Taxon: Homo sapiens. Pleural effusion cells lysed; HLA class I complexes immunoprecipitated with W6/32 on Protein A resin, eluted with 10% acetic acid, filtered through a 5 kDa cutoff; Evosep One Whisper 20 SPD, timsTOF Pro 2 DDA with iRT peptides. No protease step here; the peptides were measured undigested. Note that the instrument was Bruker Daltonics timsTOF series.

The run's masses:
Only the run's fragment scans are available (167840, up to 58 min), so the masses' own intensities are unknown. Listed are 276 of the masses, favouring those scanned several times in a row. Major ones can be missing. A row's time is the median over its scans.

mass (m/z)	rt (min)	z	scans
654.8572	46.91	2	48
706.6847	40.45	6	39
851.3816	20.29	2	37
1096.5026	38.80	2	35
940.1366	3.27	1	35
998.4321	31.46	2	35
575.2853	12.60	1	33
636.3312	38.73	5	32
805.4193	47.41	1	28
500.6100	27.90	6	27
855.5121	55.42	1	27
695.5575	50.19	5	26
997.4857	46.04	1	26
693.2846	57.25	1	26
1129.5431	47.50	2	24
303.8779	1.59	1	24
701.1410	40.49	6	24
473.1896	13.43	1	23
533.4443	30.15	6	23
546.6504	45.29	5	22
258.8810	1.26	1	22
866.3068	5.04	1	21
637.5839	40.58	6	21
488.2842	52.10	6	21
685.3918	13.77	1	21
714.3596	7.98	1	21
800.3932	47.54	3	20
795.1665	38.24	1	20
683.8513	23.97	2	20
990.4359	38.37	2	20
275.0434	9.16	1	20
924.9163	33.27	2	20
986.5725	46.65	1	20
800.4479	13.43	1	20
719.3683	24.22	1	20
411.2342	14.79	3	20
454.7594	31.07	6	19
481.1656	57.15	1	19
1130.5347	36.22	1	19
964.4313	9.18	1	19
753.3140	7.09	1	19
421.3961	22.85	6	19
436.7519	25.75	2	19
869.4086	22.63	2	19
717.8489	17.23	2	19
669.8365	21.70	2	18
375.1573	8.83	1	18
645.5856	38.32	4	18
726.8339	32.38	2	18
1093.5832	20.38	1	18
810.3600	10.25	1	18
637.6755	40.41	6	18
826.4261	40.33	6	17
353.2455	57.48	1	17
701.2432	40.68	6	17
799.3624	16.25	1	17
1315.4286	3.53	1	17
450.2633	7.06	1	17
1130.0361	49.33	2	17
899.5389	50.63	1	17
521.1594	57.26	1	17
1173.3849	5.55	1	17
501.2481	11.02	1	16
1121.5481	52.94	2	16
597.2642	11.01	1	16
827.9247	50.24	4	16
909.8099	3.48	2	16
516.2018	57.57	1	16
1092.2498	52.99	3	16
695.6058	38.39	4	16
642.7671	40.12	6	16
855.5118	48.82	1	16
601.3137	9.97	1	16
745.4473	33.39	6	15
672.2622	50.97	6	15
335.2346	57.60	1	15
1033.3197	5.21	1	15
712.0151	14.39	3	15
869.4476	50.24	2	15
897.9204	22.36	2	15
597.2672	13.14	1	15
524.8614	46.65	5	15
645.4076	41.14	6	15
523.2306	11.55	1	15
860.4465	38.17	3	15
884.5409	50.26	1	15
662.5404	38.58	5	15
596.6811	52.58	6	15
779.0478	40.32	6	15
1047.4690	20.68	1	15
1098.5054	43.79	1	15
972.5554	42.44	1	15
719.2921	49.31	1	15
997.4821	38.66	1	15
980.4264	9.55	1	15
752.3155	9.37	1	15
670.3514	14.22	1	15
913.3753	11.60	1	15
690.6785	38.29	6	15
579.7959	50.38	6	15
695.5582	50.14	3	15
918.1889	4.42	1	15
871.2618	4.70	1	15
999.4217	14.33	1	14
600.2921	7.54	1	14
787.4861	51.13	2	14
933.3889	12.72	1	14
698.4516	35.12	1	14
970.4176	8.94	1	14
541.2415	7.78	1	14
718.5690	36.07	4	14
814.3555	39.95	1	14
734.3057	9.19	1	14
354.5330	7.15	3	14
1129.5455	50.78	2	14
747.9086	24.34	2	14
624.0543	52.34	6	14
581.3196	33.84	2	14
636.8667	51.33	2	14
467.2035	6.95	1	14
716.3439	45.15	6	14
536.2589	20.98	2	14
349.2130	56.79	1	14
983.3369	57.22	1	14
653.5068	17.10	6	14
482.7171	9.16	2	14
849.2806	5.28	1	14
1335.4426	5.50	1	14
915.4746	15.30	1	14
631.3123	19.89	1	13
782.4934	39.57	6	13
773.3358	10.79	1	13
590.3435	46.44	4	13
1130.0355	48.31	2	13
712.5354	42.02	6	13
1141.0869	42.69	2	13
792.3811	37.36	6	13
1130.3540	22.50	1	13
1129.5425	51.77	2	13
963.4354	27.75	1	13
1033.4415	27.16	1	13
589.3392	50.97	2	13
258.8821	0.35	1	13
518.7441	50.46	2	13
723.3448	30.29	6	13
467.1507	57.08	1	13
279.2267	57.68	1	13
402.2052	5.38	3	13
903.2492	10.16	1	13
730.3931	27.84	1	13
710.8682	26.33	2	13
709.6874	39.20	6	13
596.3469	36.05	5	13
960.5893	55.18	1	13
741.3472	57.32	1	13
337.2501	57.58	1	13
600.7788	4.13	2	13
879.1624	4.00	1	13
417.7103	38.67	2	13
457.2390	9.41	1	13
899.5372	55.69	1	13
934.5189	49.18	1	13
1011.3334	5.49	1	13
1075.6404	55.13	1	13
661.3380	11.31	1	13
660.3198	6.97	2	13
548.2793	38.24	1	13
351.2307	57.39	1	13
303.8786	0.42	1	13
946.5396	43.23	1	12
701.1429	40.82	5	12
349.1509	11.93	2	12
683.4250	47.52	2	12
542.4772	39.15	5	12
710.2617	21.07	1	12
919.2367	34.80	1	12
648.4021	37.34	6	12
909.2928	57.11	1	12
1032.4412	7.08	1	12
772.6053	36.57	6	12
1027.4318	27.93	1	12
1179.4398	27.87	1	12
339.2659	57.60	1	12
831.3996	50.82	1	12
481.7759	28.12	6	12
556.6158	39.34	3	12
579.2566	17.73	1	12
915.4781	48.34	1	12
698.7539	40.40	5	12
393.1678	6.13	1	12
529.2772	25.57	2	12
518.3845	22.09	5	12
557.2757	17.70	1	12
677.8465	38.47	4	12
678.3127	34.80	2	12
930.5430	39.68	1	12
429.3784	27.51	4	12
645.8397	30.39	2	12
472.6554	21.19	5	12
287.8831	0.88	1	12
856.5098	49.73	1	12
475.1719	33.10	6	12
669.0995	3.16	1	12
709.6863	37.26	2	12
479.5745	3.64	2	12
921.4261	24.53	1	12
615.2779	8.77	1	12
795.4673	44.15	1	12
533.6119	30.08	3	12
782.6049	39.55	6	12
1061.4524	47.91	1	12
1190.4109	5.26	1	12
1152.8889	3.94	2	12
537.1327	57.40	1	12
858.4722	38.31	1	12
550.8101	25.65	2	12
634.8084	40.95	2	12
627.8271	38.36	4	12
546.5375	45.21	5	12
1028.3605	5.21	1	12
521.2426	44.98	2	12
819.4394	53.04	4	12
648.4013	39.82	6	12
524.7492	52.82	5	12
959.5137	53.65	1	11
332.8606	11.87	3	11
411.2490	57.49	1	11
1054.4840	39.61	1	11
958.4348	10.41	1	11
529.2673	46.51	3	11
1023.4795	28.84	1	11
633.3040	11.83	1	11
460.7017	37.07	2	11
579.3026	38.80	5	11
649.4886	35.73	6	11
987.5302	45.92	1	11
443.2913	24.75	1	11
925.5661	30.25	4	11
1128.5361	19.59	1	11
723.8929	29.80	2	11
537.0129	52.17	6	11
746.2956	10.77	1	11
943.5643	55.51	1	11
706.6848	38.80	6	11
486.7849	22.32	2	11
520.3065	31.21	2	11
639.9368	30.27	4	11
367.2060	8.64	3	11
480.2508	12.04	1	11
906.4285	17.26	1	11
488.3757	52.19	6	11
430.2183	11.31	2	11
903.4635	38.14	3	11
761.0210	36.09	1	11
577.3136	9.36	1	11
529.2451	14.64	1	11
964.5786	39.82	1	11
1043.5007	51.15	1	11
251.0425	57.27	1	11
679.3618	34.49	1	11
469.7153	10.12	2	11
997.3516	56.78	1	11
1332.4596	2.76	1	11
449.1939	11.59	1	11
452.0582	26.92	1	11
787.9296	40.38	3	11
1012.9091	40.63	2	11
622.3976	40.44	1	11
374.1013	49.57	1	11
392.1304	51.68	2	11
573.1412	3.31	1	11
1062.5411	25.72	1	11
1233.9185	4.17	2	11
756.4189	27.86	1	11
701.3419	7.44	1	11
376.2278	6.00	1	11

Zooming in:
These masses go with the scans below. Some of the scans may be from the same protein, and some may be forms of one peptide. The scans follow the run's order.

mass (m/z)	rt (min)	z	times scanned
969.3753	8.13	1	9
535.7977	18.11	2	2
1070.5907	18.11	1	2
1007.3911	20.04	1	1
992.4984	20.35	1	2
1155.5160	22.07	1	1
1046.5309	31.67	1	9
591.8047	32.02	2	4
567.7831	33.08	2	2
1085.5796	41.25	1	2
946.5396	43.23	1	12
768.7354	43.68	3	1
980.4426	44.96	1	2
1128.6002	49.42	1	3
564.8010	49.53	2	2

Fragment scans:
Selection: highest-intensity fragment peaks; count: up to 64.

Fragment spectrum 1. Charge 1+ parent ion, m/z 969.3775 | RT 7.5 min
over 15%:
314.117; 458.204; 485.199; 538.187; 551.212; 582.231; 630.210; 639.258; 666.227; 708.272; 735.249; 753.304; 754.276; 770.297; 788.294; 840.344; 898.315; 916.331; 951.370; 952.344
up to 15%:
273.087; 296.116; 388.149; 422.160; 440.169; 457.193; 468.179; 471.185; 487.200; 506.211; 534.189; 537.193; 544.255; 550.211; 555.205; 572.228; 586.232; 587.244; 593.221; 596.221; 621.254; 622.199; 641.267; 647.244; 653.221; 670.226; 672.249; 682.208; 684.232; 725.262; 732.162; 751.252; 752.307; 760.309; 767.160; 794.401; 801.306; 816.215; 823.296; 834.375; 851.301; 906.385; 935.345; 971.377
Rank 1: ESNGPTDSY
Est. probability: 99%
Source protein: Clathrin light chain A (CLTA, P09496)
Ions assigned: 582.231 (y5); 952.344 (precursor-NH3); 639.258 (y6); 770.297 (b8-H2O); 485.199 (b5); 840.344 (y8); 788.294 (b8); 753.304 (y7); 951.370 (precursor-H2O); 621.254 (y6-H2O); 684.232 (b7-NH3); 823.296 (y8-NH3); 388.149 (b4); 760.309 (a8); 468.179 (b5-NH3); 586.232 (b6)

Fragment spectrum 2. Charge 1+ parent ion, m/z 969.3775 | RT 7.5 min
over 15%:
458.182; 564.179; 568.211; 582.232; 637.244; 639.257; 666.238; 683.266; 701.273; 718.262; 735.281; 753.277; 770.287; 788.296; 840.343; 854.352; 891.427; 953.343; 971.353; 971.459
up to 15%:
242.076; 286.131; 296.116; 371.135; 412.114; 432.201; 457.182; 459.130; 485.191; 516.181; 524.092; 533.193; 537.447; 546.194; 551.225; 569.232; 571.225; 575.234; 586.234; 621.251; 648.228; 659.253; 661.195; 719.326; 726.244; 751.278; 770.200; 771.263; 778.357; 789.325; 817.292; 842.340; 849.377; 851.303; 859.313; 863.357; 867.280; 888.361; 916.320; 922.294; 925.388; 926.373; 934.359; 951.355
The same precursor as scan 1 and at about the same time. Recurring here: that scan's b5, b6, b8, y5, y6 and y8.
Rank 1: ESNGPTDSY
Est. probability: 99%
Source protein: Clathrin light chain A (CLTA, P09496)
Ions assigned: 582.232 (y5); 753.277 (y7); 770.287 (b8-H2O); 788.296 (b8); 639.257 (y6); 735.281 (y7-H2O); 701.273 (b7); 568.211 (b6-H2O); 683.266 (b7-H2O); 840.343 (y8); 621.251 (y6-H2O); 586.234 (b6); 951.355 (precursor-H2O); 569.232 (b6-NH3); 771.263 (b8-NH3); 485.191 (b5)

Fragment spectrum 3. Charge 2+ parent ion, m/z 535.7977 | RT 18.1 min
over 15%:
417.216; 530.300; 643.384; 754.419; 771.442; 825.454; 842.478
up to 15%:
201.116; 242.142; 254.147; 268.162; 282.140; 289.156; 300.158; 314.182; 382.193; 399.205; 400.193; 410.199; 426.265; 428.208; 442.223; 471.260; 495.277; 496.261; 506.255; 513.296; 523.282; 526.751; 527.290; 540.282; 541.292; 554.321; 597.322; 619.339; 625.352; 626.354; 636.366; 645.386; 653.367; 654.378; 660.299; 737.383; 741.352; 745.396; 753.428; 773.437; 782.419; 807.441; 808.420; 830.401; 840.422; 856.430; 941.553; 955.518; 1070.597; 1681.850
Rank 1: EVAQLIQGGR
Est. probability: 99%
Source protein: Mitochondrial pyruvate carrier 1 (MPC1, Q9Y5U8)
Ions assigned: 842.478 (y8); 643.384 (y6); 530.300 (y5); 771.442 (y7); 417.216 (y4); 754.419 (y7-NH3); 825.454 (y8-NH3); 410.199 (b4-H2O); 523.282 (b5-H2O); 541.292 (b5); 400.193 (y4-NH3); 428.208 (b4); 289.156 (y3); 513.296 (a5); 626.354 (y6-NH3); 282.140 (b3-H2O); 1070.597 (precursor); 300.158 (b3); 636.366 (b6-H2O); 941.553 (y9); 399.205 (y4-H2O); 654.378 (b6); 426.265 (internal-AQLI); 527.290 (precursor-NH3 2+)

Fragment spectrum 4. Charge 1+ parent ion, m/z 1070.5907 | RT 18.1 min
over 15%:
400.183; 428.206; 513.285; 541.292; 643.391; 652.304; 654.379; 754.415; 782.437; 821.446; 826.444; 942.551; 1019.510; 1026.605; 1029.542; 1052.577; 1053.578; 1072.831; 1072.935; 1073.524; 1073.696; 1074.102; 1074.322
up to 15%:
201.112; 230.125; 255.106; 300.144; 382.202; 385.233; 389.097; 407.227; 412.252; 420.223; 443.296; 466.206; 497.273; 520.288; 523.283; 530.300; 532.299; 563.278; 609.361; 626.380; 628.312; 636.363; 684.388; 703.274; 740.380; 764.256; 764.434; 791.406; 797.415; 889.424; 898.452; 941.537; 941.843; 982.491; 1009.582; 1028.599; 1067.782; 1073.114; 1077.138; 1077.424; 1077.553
The same neutral mass as scan 3, in a different charge state and at about the same time. Recurring here: that scan's b4, b5, b6, y5, y6 and y9.
Rank 1: EVAQLIQGGR
Est. probability: 99%
Source protein: Mitochondrial pyruvate carrier 1 (MPC1, Q9Y5U8)
Ions assigned: 1053.578 (precursor-NH3); 513.285 (y5-NH3); 654.379 (b6); 541.292 (b5); 1052.577 (precursor-H2O); 754.415 (y7-NH3); 782.437 (b7); 821.446 (b8-H2O); 428.206 (b4); 643.391 (y6); 300.144 (b3); 941.537 (y9); 626.380 (a6); 412.252 (internal-VAQL); 523.283 (b5-H2O); 636.363 (b6-H2O); 764.434 (b7-H2O); 530.300 (y5)

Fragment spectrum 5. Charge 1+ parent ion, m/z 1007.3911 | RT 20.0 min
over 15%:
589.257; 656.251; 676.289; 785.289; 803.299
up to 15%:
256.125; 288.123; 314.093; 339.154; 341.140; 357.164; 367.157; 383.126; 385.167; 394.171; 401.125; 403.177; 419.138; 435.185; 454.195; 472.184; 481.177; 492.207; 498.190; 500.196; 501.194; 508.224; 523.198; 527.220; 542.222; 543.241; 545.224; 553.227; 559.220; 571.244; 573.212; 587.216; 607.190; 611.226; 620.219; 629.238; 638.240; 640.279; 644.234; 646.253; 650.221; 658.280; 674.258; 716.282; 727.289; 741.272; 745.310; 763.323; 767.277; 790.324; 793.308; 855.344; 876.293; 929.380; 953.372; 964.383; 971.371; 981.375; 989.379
Rank 1: DESSPGTEW
Est. probability: 99%
Source protein: Clathrin light chain A (CLTA, P09496)
Ions assigned: 589.257 (y5); 656.251 (b7-H2O); 785.289 (b8-H2O); 803.299 (b8); 676.289 (y6); 989.379 (precursor-H2O); 385.167 (internal-PGTE); 674.258 (b7); 571.244 (y5-H2O); 401.125 (b4-H2O); 745.310 (y7-H2O); 256.125 (internal-PGT); 763.323 (y7); 658.280 (y6-H2O); 492.207 (y4); 545.224 (a6); 419.138 (b4); 573.212 (b6); 435.185 (y3)

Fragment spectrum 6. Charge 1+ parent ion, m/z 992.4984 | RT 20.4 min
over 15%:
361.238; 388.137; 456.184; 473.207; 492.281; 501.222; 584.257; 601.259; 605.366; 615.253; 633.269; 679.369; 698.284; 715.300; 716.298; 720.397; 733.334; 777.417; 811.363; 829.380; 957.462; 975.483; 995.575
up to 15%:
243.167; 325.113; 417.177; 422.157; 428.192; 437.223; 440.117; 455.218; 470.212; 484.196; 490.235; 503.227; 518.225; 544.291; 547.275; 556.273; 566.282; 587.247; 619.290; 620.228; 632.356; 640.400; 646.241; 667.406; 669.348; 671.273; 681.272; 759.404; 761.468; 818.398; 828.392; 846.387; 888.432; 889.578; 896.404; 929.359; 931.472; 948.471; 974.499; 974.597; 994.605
Rank 1: NTGDIMTLK
Est. probability: 99%
Source protein: Cap-specific mRNA (nucleoside-2'-O-)-methyltransferase 2 (CMTR2, Q8IYT2)
Ions assigned: 975.483 (precursor-NH3); 492.281 (y4); 716.298 (b7-NH3); 501.222 (b5); 388.137 (b4); 605.366 (y5); 715.300 (b7-H2O); 733.334 (b7); 720.397 (y6); 777.417 (y7); 615.253 (b6-NH3); 829.380 (b8-NH3); 361.238 (y3); 846.387 (b8); 484.196 (b5-NH3); 828.392 (b8-H2O); 974.499 (precursor-H2O); 417.177 (internal-GDIM); 818.398 (a8); 759.404 (y7-H2O)

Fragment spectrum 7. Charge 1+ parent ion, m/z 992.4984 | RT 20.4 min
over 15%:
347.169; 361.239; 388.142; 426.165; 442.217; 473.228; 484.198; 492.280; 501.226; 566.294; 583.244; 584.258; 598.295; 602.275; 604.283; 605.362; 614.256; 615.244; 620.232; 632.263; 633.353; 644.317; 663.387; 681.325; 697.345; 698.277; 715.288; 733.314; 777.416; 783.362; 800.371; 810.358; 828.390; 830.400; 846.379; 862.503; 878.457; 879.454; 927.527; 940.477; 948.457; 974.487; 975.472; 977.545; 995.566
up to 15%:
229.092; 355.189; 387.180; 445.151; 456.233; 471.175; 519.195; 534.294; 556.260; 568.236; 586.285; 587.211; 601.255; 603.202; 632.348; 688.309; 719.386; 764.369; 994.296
The same precursor as scan 6 and at about the same time. Recurring here: scan 6's b4, b5, y3, y4, y5 and y7.
Rank 1: NTGDIMTLK
Est. probability: 99%
Source protein: Cap-specific mRNA (nucleoside-2'-O-)-methyltransferase 2 (CMTR2, Q8IYT2)
Ions assigned: 733.314 (b7); 492.280 (y4); 388.142 (b4); 975.472 (precursor-NH3); 501.226 (b5); 777.416 (y7); 361.239 (y3); 473.228 (a5); 605.362 (y5); 614.256 (b6-H2O); 974.487 (precursor-H2O); 878.457 (y8); 484.198 (b5-NH3); 632.263 (b6); 828.390 (b8-H2O); 615.244 (b6-NH3); 387.180 (internal-TGDI)

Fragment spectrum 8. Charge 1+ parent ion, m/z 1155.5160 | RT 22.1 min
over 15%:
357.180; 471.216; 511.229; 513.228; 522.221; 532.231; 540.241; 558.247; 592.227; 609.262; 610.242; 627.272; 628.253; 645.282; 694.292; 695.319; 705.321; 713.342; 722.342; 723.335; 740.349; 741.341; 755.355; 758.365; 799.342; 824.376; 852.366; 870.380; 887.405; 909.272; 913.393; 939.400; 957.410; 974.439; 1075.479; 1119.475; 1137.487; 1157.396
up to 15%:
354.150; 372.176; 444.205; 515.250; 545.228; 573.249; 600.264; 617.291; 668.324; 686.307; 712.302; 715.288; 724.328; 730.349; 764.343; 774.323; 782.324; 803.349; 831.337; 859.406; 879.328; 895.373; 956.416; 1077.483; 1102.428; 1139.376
Rank 1: ELNSNSLESY
Est. probability: 99%
Source protein: Tetratricopeptide repeat protein 14 (TTC14, Q96N46)
Ions assigned: 627.272 (b6-H2O); 887.405 (b8); 645.282 (b6); 1137.487 (precursor-H2O); 870.380 (b8-NH3); 741.341 (b7-NH3); 758.365 (b7); 974.439 (b9); 540.241 (b5-H2O); 957.410 (b9-NH3); 740.349 (b7-H2O); 558.247 (b5); 357.180 (b3); 694.292 (y6-H2O); 511.229 (y4); 799.342 (y7); 913.393 (y8); 628.253 (b6-NH3); 712.302 (y6); 444.205 (b4); 859.406 (a8); 782.324 (y7-NH3); 956.416 (b9-H2O); 617.291 (a6); 895.373 (y8-H2O)

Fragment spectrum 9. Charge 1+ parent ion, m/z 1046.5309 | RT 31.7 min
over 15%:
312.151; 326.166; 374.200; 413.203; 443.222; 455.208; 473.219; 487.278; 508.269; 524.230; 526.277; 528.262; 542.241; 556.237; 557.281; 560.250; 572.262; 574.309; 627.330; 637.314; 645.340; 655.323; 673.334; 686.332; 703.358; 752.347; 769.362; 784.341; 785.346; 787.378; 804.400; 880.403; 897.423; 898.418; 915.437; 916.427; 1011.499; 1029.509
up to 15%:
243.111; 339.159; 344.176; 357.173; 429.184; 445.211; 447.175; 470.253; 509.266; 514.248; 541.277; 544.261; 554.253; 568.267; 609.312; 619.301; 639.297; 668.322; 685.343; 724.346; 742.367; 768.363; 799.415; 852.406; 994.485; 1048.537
Rank 1: ETIESINQL
Est. probability: 99%
Source protein: SWI/SNF-related matrix-associated actin-dependent regulator of chromatin subfamily D member 2 (SMARCD2, Q92925) (or a close relative)
Ions assigned: 655.323 (b6-H2O); 542.241 (b5-H2O); 915.437 (b8); 560.250 (b5); 898.418 (b8-NH3); 787.378 (b7); 1029.509 (precursor-NH3); 673.334 (b6); 557.281 (y5-NH3); 574.309 (y5); 703.358 (y6); 473.219 (b4); 455.208 (b4-H2O); 769.362 (b7-H2O); 374.200 (y3); 645.340 (a6); 443.222 (internal-SINQ); 916.427 (b8 M+1); 686.332 (y6-NH3); 487.278 (y4); 897.423 (b8-H2O); 799.415 (y7-NH3); 243.111 (internal-NQ); 344.176 (b3); 470.253 (y4-NH3); 685.343 (y6-H2O)

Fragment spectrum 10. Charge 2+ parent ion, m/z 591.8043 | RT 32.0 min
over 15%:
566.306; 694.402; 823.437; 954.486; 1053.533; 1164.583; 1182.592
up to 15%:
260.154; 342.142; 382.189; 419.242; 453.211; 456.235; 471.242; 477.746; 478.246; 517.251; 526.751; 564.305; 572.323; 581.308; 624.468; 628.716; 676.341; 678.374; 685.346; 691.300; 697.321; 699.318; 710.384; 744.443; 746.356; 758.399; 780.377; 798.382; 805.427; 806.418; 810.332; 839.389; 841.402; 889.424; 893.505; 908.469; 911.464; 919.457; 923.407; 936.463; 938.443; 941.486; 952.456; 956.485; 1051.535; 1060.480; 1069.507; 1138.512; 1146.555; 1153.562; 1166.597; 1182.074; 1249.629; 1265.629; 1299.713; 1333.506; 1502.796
Rank 1: EVMEKFMRI
Est. probability: 99%
Source protein: Prenylcysteine oxidase 1-like (PCYOX1L, Q8NBM8)
Ions assigned: 1182.592 (precursor); 954.486 (y7); 823.437 (y6); 694.402 (y5); 566.306 (y4); 1053.533 (y8); 806.418 (y6-NH3); 477.746 (y7 2+); 419.242 (y3); 517.251 (b8-H2O 2+); 746.356 (b6-H2O); 342.142 (b3-H2O); 805.427 (y6-H2O); 936.463 (y7-H2O)

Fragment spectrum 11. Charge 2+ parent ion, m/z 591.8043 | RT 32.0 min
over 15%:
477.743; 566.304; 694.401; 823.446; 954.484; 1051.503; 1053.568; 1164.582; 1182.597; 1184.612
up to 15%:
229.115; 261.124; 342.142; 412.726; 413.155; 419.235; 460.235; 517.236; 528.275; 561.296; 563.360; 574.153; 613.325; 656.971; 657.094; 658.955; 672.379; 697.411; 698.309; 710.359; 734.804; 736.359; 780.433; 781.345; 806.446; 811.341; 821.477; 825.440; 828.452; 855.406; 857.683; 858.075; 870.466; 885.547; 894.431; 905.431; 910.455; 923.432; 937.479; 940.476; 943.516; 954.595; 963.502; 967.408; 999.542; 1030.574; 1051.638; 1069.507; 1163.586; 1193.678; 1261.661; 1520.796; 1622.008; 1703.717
The same precursor as scan 10 and at about the same time. The peaks in common include scan 10's y3, y4, y5, y6, y7 and y7 2+.
Rank 1: EVMEKFMRI
Est. probability: 99%
Source protein: Prenylcysteine oxidase 1-like (PCYOX1L, Q8NBM8)
Ions assigned: 1182.597 (precursor); 954.484 (y7); 694.401 (y5); 823.446 (y6); 566.304 (y4); 1053.568 (y8); 1051.503 (b8); 477.743 (y7 2+); 419.235 (y3); 342.142 (b3-H2O); 937.479 (y7-NH3); 229.115 (b2); 517.236 (b8-H2O 2+)

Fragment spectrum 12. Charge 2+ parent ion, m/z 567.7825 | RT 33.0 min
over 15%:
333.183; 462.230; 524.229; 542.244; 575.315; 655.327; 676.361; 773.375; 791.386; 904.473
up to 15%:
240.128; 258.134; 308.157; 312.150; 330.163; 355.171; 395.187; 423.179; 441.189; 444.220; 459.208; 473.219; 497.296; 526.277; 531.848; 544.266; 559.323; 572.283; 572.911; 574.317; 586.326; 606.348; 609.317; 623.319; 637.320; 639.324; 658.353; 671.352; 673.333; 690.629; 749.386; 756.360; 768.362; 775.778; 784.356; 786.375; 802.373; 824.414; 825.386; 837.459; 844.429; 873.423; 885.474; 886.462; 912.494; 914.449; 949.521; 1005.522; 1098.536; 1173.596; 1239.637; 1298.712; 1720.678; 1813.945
Rank 1: ETLDTLEKW
Est. probability: 99%
Source protein: Nardilysin (NRDC, O43847)
Ions assigned: 791.386 (y6); 676.361 (y5); 904.473 (y7); 542.244 (b5-H2O); 773.375 (y6-H2O); 575.315 (y4); 462.230 (y3); 333.183 (y2); 655.327 (b6-H2O); 1005.522 (y8); 459.208 (b4); 330.163 (internal-TLD); 886.462 (y7-H2O); 802.373 (b7); 444.220 (y3-H2O); 658.353 (y5-H2O); 441.189 (b4-H2O); 784.356 (b7-H2O); 673.333 (b6); 312.150 (internal-TLD-H2O)

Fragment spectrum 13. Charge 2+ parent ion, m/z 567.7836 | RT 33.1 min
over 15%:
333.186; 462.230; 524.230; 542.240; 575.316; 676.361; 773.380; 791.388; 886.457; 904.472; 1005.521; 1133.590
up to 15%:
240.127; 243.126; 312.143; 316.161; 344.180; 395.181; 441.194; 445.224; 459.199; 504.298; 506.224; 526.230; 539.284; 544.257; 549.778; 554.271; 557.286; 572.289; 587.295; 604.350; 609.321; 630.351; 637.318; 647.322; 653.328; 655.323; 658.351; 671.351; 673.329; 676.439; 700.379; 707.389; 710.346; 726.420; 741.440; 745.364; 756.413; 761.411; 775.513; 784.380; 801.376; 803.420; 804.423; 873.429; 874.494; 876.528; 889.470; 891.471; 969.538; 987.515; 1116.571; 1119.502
The same precursor as scan 12 and at about the same time. The peaks in common include scan 12's b6, y2, y3, y4, y5, y6, y7 and y8.
Rank 1: ETLDTLEKW
Est. probability: 99%
Source protein: Nardilysin (NRDC, O43847)
Ions assigned: 791.388 (y6); 904.472 (y7); 676.361 (y5); 542.240 (b5-H2O); 773.380 (y6-H2O); 333.186 (y2); 575.316 (y4); 462.230 (y3); 1005.521 (y8); 886.457 (y7-H2O); 784.380 (b7-H2O); 459.199 (b4); 441.194 (b4-H2O); 655.323 (b6-H2O); 658.351 (y5-H2O); 673.329 (b6); 344.180 (b3); 987.515 (y8-H2O); 316.161 (y2-NH3)

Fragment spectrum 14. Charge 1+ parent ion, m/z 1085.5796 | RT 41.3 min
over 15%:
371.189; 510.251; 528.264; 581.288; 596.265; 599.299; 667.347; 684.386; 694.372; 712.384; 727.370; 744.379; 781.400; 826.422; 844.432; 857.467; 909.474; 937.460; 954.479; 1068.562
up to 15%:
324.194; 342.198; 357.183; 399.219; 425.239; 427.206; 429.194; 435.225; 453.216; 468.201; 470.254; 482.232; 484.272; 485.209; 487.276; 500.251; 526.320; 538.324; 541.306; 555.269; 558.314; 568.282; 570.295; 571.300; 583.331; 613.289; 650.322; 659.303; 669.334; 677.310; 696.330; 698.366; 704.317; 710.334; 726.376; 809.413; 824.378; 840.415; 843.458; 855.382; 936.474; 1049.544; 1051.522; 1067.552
Rank 1: EVIGEALNQL
Est. probability: 99%
Source protein: Nardilysin (NRDC, O43847)
Ions assigned: 599.299 (b6); 954.479 (b9); 1068.562 (precursor-NH3); 712.384 (b7); 826.422 (b8); 684.386 (a7); 528.264 (b5); 581.288 (b6-H2O); 510.251 (b5-H2O); 744.379 (y7); 857.467 (y8); 937.460 (b9-NH3); 371.189 (internal-IGEA); 694.372 (b7-H2O); 487.276 (y4); 571.300 (a6); 399.219 (b4); 558.314 (y5); 726.376 (y7-H2O); 1067.552 (precursor-H2O); 936.474 (b9-H2O); 342.198 (b3)

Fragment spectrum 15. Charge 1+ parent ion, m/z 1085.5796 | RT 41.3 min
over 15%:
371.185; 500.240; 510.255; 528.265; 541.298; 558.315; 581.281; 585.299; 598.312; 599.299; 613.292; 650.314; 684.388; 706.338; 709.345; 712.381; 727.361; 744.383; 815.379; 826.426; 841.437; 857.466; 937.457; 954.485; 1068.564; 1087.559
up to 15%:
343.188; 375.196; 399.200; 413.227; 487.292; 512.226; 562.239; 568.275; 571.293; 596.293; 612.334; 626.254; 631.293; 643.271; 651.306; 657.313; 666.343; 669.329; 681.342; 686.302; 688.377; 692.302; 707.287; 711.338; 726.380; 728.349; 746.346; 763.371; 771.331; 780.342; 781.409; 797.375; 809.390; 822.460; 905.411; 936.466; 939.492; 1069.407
Same precursor as scan 14 and at about the same time. The peaks in common include that scan's b5, b6, b7, b8, b9, y5, y7 and y8.
Rank 1: EVIGEALNQL
Est. probability: 99%
Source protein: Nardilysin (NRDC, O43847)
Ions assigned: 599.299 (b6); 954.485 (b9); 712.381 (b7); 744.383 (y7); 581.281 (b6-H2O); 826.426 (b8); 1068.564 (precursor-NH3); 727.361 (y7-NH3); 528.265 (b5); 937.457 (b9-NH3); 684.388 (a7); 857.466 (y8); 558.315 (y5); 510.255 (b5-H2O); 371.185 (internal-IGEA); 541.298 (y5-NH3); 809.390 (b8-NH3); 936.466 (b9-H2O); 726.380 (y7-H2O)

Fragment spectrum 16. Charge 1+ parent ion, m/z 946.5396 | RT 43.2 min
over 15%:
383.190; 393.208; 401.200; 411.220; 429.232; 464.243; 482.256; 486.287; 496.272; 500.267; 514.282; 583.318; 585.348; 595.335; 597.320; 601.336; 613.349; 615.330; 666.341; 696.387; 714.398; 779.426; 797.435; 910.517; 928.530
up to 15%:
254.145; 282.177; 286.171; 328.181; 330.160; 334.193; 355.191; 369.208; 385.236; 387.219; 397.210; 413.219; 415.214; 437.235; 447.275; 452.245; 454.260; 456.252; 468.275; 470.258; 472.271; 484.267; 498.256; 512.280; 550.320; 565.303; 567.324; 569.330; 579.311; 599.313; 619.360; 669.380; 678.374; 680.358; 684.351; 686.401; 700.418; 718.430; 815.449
Rank 1: EVVTALTTL
Est. probability: 99%
Source protein: Cap-specific mRNA (nucleoside-2'-O-)-methyltransferase 2 (CMTR2, Q8IYT2)
Ions assigned: 482.256 (b5-H2O); 500.267 (b5); 613.349 (b6); 696.387 (b7-H2O); 411.220 (b4-H2O); 714.398 (b7); 797.435 (b8-H2O); 429.232 (b4); 595.335 (b6-H2O); 585.348 (a6); 928.530 (precursor-H2O); 472.271 (a5); 387.219 (internal-TALT); 686.401 (a7); 385.236 (internal-VTAL); 619.360 (y6); 328.181 (b3); 286.171 (internal-TAL); 334.193 (y3); 718.430 (y7); 700.418 (y7-H2O); 815.449 (b8); 447.275 (y4)

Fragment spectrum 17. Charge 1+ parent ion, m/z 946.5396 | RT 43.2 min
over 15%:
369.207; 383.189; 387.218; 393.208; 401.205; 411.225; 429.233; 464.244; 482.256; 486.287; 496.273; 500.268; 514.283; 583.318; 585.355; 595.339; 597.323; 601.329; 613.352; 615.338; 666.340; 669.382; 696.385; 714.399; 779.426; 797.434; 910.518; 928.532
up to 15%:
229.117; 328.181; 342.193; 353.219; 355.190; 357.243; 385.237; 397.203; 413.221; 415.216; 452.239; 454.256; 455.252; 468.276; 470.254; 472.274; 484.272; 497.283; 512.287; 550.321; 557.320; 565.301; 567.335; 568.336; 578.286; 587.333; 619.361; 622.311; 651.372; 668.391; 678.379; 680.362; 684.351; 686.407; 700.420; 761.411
Same precursor as scan 16 and at about the same time. Recurring here: scan 16's b3, b4, b5, b6, b7 and y6.
Rank 1: EVVTALTTL
Est. probability: 99%
Source protein: Cap-specific mRNA (nucleoside-2'-O-)-methyltransferase 2 (CMTR2, Q8IYT2)
Ions assigned: 482.256 (b5-H2O); 500.268 (b5); 613.352 (b6); 411.225 (b4-H2O); 429.233 (b4); 696.385 (b7-H2O); 714.399 (b7); 797.434 (b8-H2O); 595.339 (b6-H2O); 585.355 (a6); 928.532 (precursor-H2O); 387.218 (internal-TALT); 472.274 (a5); 328.181 (b3); 385.237 (internal-VTAL); 700.420 (y7-H2O); 229.117 (b2); 686.407 (a7); 619.361 (y6)

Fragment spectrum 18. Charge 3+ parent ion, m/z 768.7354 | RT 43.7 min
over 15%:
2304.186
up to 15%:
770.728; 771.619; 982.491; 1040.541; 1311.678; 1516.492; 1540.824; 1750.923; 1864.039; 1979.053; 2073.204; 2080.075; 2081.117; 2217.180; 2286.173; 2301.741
Rank 1: SHTDIKVPDFSEYRRLEVL
Est. probability: 90%
Source protein: Putative cytochrome b-c1 complex subunit Rieske-like protein 1 (UQCRFS1P1, P0C7P4) (or a close relative)
Ions assigned: 2304.186 (precursor); 2080.075 (y17); 1311.678 (y10); 2217.180 (y18); 1979.053 (y16); 1040.541 (y17 2+); 1750.923 (y14); 1864.039 (y15)

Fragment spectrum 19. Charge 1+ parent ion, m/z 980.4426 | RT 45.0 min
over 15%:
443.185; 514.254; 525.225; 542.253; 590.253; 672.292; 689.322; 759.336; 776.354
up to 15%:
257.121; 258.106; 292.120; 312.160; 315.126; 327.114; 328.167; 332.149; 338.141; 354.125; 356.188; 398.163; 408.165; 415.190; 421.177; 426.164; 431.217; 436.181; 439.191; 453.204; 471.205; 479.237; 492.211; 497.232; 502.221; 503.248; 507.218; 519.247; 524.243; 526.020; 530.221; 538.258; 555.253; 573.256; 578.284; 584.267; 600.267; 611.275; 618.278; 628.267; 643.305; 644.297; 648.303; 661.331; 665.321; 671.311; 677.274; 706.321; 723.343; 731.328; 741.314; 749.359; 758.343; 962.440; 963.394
Rank 1: DAAGQVFSW
Est. probability: 99%
Source protein: RCC1 domain-containing protein 1 (RCCD1, A6NED2)
Ions assigned: 542.253 (b6); 443.185 (b5); 689.322 (b7); 776.354 (b8); 525.225 (b6-NH3); 672.292 (b7-NH3); 514.254 (a6); 759.336 (b8-NH3); 426.164 (b5-NH3); 648.303 (y5-H2O); 258.106 (b3); 661.331 (a7); 963.394 (precursor-NH3); 415.190 (a5); 758.343 (b8-H2O); 671.311 (b7-H2O); 356.188 (internal-AGQV); 524.243 (b6-H2O); 315.126 (b4); 538.258 (y4); 723.343 (y6); 292.120 (y2); 439.191 (y3); 421.177 (y3-H2O); 257.121 (internal-AGQ); 706.321 (y6-NH3); 962.440 (precursor-H2O)

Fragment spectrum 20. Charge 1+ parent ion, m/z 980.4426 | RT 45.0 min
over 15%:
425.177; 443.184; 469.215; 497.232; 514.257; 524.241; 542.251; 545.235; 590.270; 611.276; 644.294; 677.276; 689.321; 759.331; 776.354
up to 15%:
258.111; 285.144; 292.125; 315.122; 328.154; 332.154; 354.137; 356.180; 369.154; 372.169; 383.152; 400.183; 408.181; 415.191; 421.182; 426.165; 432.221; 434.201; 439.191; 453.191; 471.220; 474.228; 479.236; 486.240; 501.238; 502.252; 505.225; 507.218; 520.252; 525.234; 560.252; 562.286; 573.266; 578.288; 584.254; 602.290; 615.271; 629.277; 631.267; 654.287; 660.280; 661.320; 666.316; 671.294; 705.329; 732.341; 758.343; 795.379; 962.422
Same precursor as scan 19 and at about the same time. Recurring here: scan 19's b3, b4, b5, b6, b7, b8, y2 and y3.
Rank 1: DAAGQVFSW
Est. probability: 99%
Source protein: RCC1 domain-containing protein 1 (RCCD1, A6NED2)
Ions assigned: 542.251 (b6); 443.184 (b5); 689.321 (b7); 524.241 (b6-H2O); 514.257 (a6); 759.331 (b8-NH3); 776.354 (b8); 425.177 (b5-H2O); 315.122 (b4); 520.252 (y4-H2O); 671.294 (b7-H2O); 525.234 (b6-NH3); 661.320 (a7); 758.343 (b8-H2O); 439.191 (y3); 432.221 (internal-GQVF); 426.165 (b5-NH3); 415.191 (a5); 292.125 (y2); 258.111 (b3); 962.422 (precursor-H2O); 328.154 (internal-AAGQ); 666.316 (y5); 705.329 (y6-H2O); 421.182 (y3-H2O)

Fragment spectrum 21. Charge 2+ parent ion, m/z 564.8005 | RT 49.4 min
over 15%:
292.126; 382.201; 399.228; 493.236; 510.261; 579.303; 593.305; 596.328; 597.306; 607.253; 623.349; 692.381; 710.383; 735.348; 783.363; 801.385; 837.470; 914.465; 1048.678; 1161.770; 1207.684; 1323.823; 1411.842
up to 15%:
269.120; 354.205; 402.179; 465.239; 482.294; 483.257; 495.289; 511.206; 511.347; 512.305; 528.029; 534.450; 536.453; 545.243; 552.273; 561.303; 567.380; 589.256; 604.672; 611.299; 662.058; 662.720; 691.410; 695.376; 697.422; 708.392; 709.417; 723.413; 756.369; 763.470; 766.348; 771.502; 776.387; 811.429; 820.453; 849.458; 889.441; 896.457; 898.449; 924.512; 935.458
Rank 1: TILPGNLQSW
Est. probability: 99%
Source protein: Zinc finger protein with KRAB and SCAN domains 3 (ZKSCAN3, Q9BRR0) (or a close relative)
Ions assigned: 801.385 (y7); 579.303 (b6-NH3); 692.381 (b7-NH3); 914.465 (y8); 510.261 (internal-PGNLQ); 382.201 (internal-LPGN); 596.328 (b6); 783.363 (y7-H2O); 292.126 (y2); 837.470 (b8); 269.120 (internal-PGN); 709.417 (b7); 924.512 (b9); 691.410 (b7-H2O); 820.453 (b8-NH3); 402.179 (y3-H2O); 482.294 (b5); 896.457 (y8-H2O)

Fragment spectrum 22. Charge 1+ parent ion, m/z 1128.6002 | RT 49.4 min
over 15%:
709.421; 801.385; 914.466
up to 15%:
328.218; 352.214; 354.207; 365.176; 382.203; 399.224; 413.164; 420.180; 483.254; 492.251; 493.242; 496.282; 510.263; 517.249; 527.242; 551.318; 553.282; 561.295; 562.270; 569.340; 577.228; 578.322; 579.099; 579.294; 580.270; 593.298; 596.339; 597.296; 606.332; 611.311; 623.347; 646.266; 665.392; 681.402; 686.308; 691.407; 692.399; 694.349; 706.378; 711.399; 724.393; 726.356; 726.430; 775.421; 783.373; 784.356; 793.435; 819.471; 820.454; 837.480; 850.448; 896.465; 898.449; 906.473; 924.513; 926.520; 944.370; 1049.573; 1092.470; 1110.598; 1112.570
The same neutral mass as scan 21, in a different charge state and at about the same time. Shared peaks include scan 21's b6, b7, b8, b9, y7 and y8.
Rank 1: TILPGNLQSW
Est. probability: 99%
Source protein: Zinc finger protein with KRAB and SCAN domains 3 (ZKSCAN3, Q9BRR0) (or a close relative)
Ions assigned: 801.385 (y7); 914.466 (y8); 709.421 (b7); 837.480 (b8); 510.263 (internal-PGNLQ); 784.356 (y7-NH3); 597.296 (internal-PGNLQS); 924.513 (b9); 820.454 (b8-NH3); 596.339 (b6); 692.399 (b7-NH3); 382.203 (internal-LPGN); 896.465 (y8-H2O); 783.373 (y7-H2O); 420.180 (y3); 819.471 (b8-H2O); 328.218 (b3); 1110.598 (precursor-H2O); 691.407 (b7-H2O); 578.322 (b6-H2O)

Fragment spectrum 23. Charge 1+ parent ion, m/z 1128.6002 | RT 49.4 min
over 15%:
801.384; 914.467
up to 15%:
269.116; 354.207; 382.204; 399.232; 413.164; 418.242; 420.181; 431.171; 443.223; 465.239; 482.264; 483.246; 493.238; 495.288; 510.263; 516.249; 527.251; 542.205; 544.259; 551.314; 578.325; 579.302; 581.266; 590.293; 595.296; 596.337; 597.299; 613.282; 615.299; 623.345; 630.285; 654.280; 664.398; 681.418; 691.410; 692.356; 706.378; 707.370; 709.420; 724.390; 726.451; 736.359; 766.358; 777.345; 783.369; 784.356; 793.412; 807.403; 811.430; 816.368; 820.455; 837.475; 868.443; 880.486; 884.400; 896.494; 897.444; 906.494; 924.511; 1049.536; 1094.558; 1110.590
Same precursor as scan 22 and at about the same time. Recurring here: scan 22's b6, b7, b8, b9, y3, y7 and y8.
Rank 1: TILPGNLQSW
Est. probability: 99%
Source protein: Zinc finger protein with KRAB and SCAN domains 3 (ZKSCAN3, Q9BRR0) (or a close relative)
Ions assigned: 801.384 (y7); 914.467 (y8); 709.420 (b7); 510.263 (internal-PGNLQ); 837.475 (b8); 784.356 (y7-NH3); 924.511 (b9); 597.299 (internal-PGNLQS); 1110.590 (precursor-H2O); 906.494 (b9-H2O); 820.455 (b8-NH3); 596.337 (b6); 382.204 (internal-LPGN); 783.369 (y7-H2O); 897.444 (y8-NH3); 691.410 (b7-H2O); 578.325 (b6-H2O); 681.418 (a7); 420.181 (y3); 443.223 (internal-NLQS); 630.285 (y5-NH3)

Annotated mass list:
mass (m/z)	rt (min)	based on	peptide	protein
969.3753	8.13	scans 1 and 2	ESNGPTDSY	CLTA
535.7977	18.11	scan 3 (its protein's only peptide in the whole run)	EVAQLIQGGR	MPC1 (rests on one peptide)
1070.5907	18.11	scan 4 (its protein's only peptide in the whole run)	EVAQLIQGGR	MPC1 (rests on one peptide)
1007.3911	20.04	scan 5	DESSPGTEW	CLTA
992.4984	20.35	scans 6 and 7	NTGDIMTLK	CMTR2
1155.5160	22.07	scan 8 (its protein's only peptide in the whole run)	ELNSNSLESY	TTC14 (rests on one peptide)
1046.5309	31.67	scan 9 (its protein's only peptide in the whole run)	ETIESINQL	SMARCD2 (or a close relative) (rests on one peptide)
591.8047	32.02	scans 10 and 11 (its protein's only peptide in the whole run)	EVMEKFMRI	PCYOX1L (rests on one peptide)
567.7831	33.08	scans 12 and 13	ETLDTLEKW	NRDC
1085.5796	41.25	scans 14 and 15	EVIGEALNQL	NRDC
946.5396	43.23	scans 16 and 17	EVVTALTTL	CMTR2
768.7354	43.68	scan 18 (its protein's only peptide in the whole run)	SHTDIKVPDFSEYRRLEVL	UQCRFS1P1 (or a close relative) (rests on one peptide)
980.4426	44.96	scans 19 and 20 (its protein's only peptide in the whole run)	DAAGQVFSW	RCCD1 (rests on one peptide)
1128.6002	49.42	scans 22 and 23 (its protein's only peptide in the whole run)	TILPGNLQSW	ZKSCAN3 (or a close relative) (rests on one peptide)
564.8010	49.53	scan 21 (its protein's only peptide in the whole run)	TILPGNLQSW	ZKSCAN3 (or a close relative) (rests on one peptide)

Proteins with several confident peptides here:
- Scans 1, 2 and 5: 2 peptides of Clathrin light chain A (CLTA, P09496). These scans cover residues 86-94 and 203-211 of its 248 residues.
- Scans 6, 7, 16 and 17: 2 peptides of Cap-specific mRNA (nucleoside-2'-O-)-methyltransferase 2 (CMTR2, Q8IYT2). These scans cover residues 206-214 and 258-266 of its 770 residues.
- Scans 12, 13, 14 and 15: 2 peptides of Nardilysin (NRDC, O43847). These scans cover residues 387-395 and 593-602 of its 1151 residues.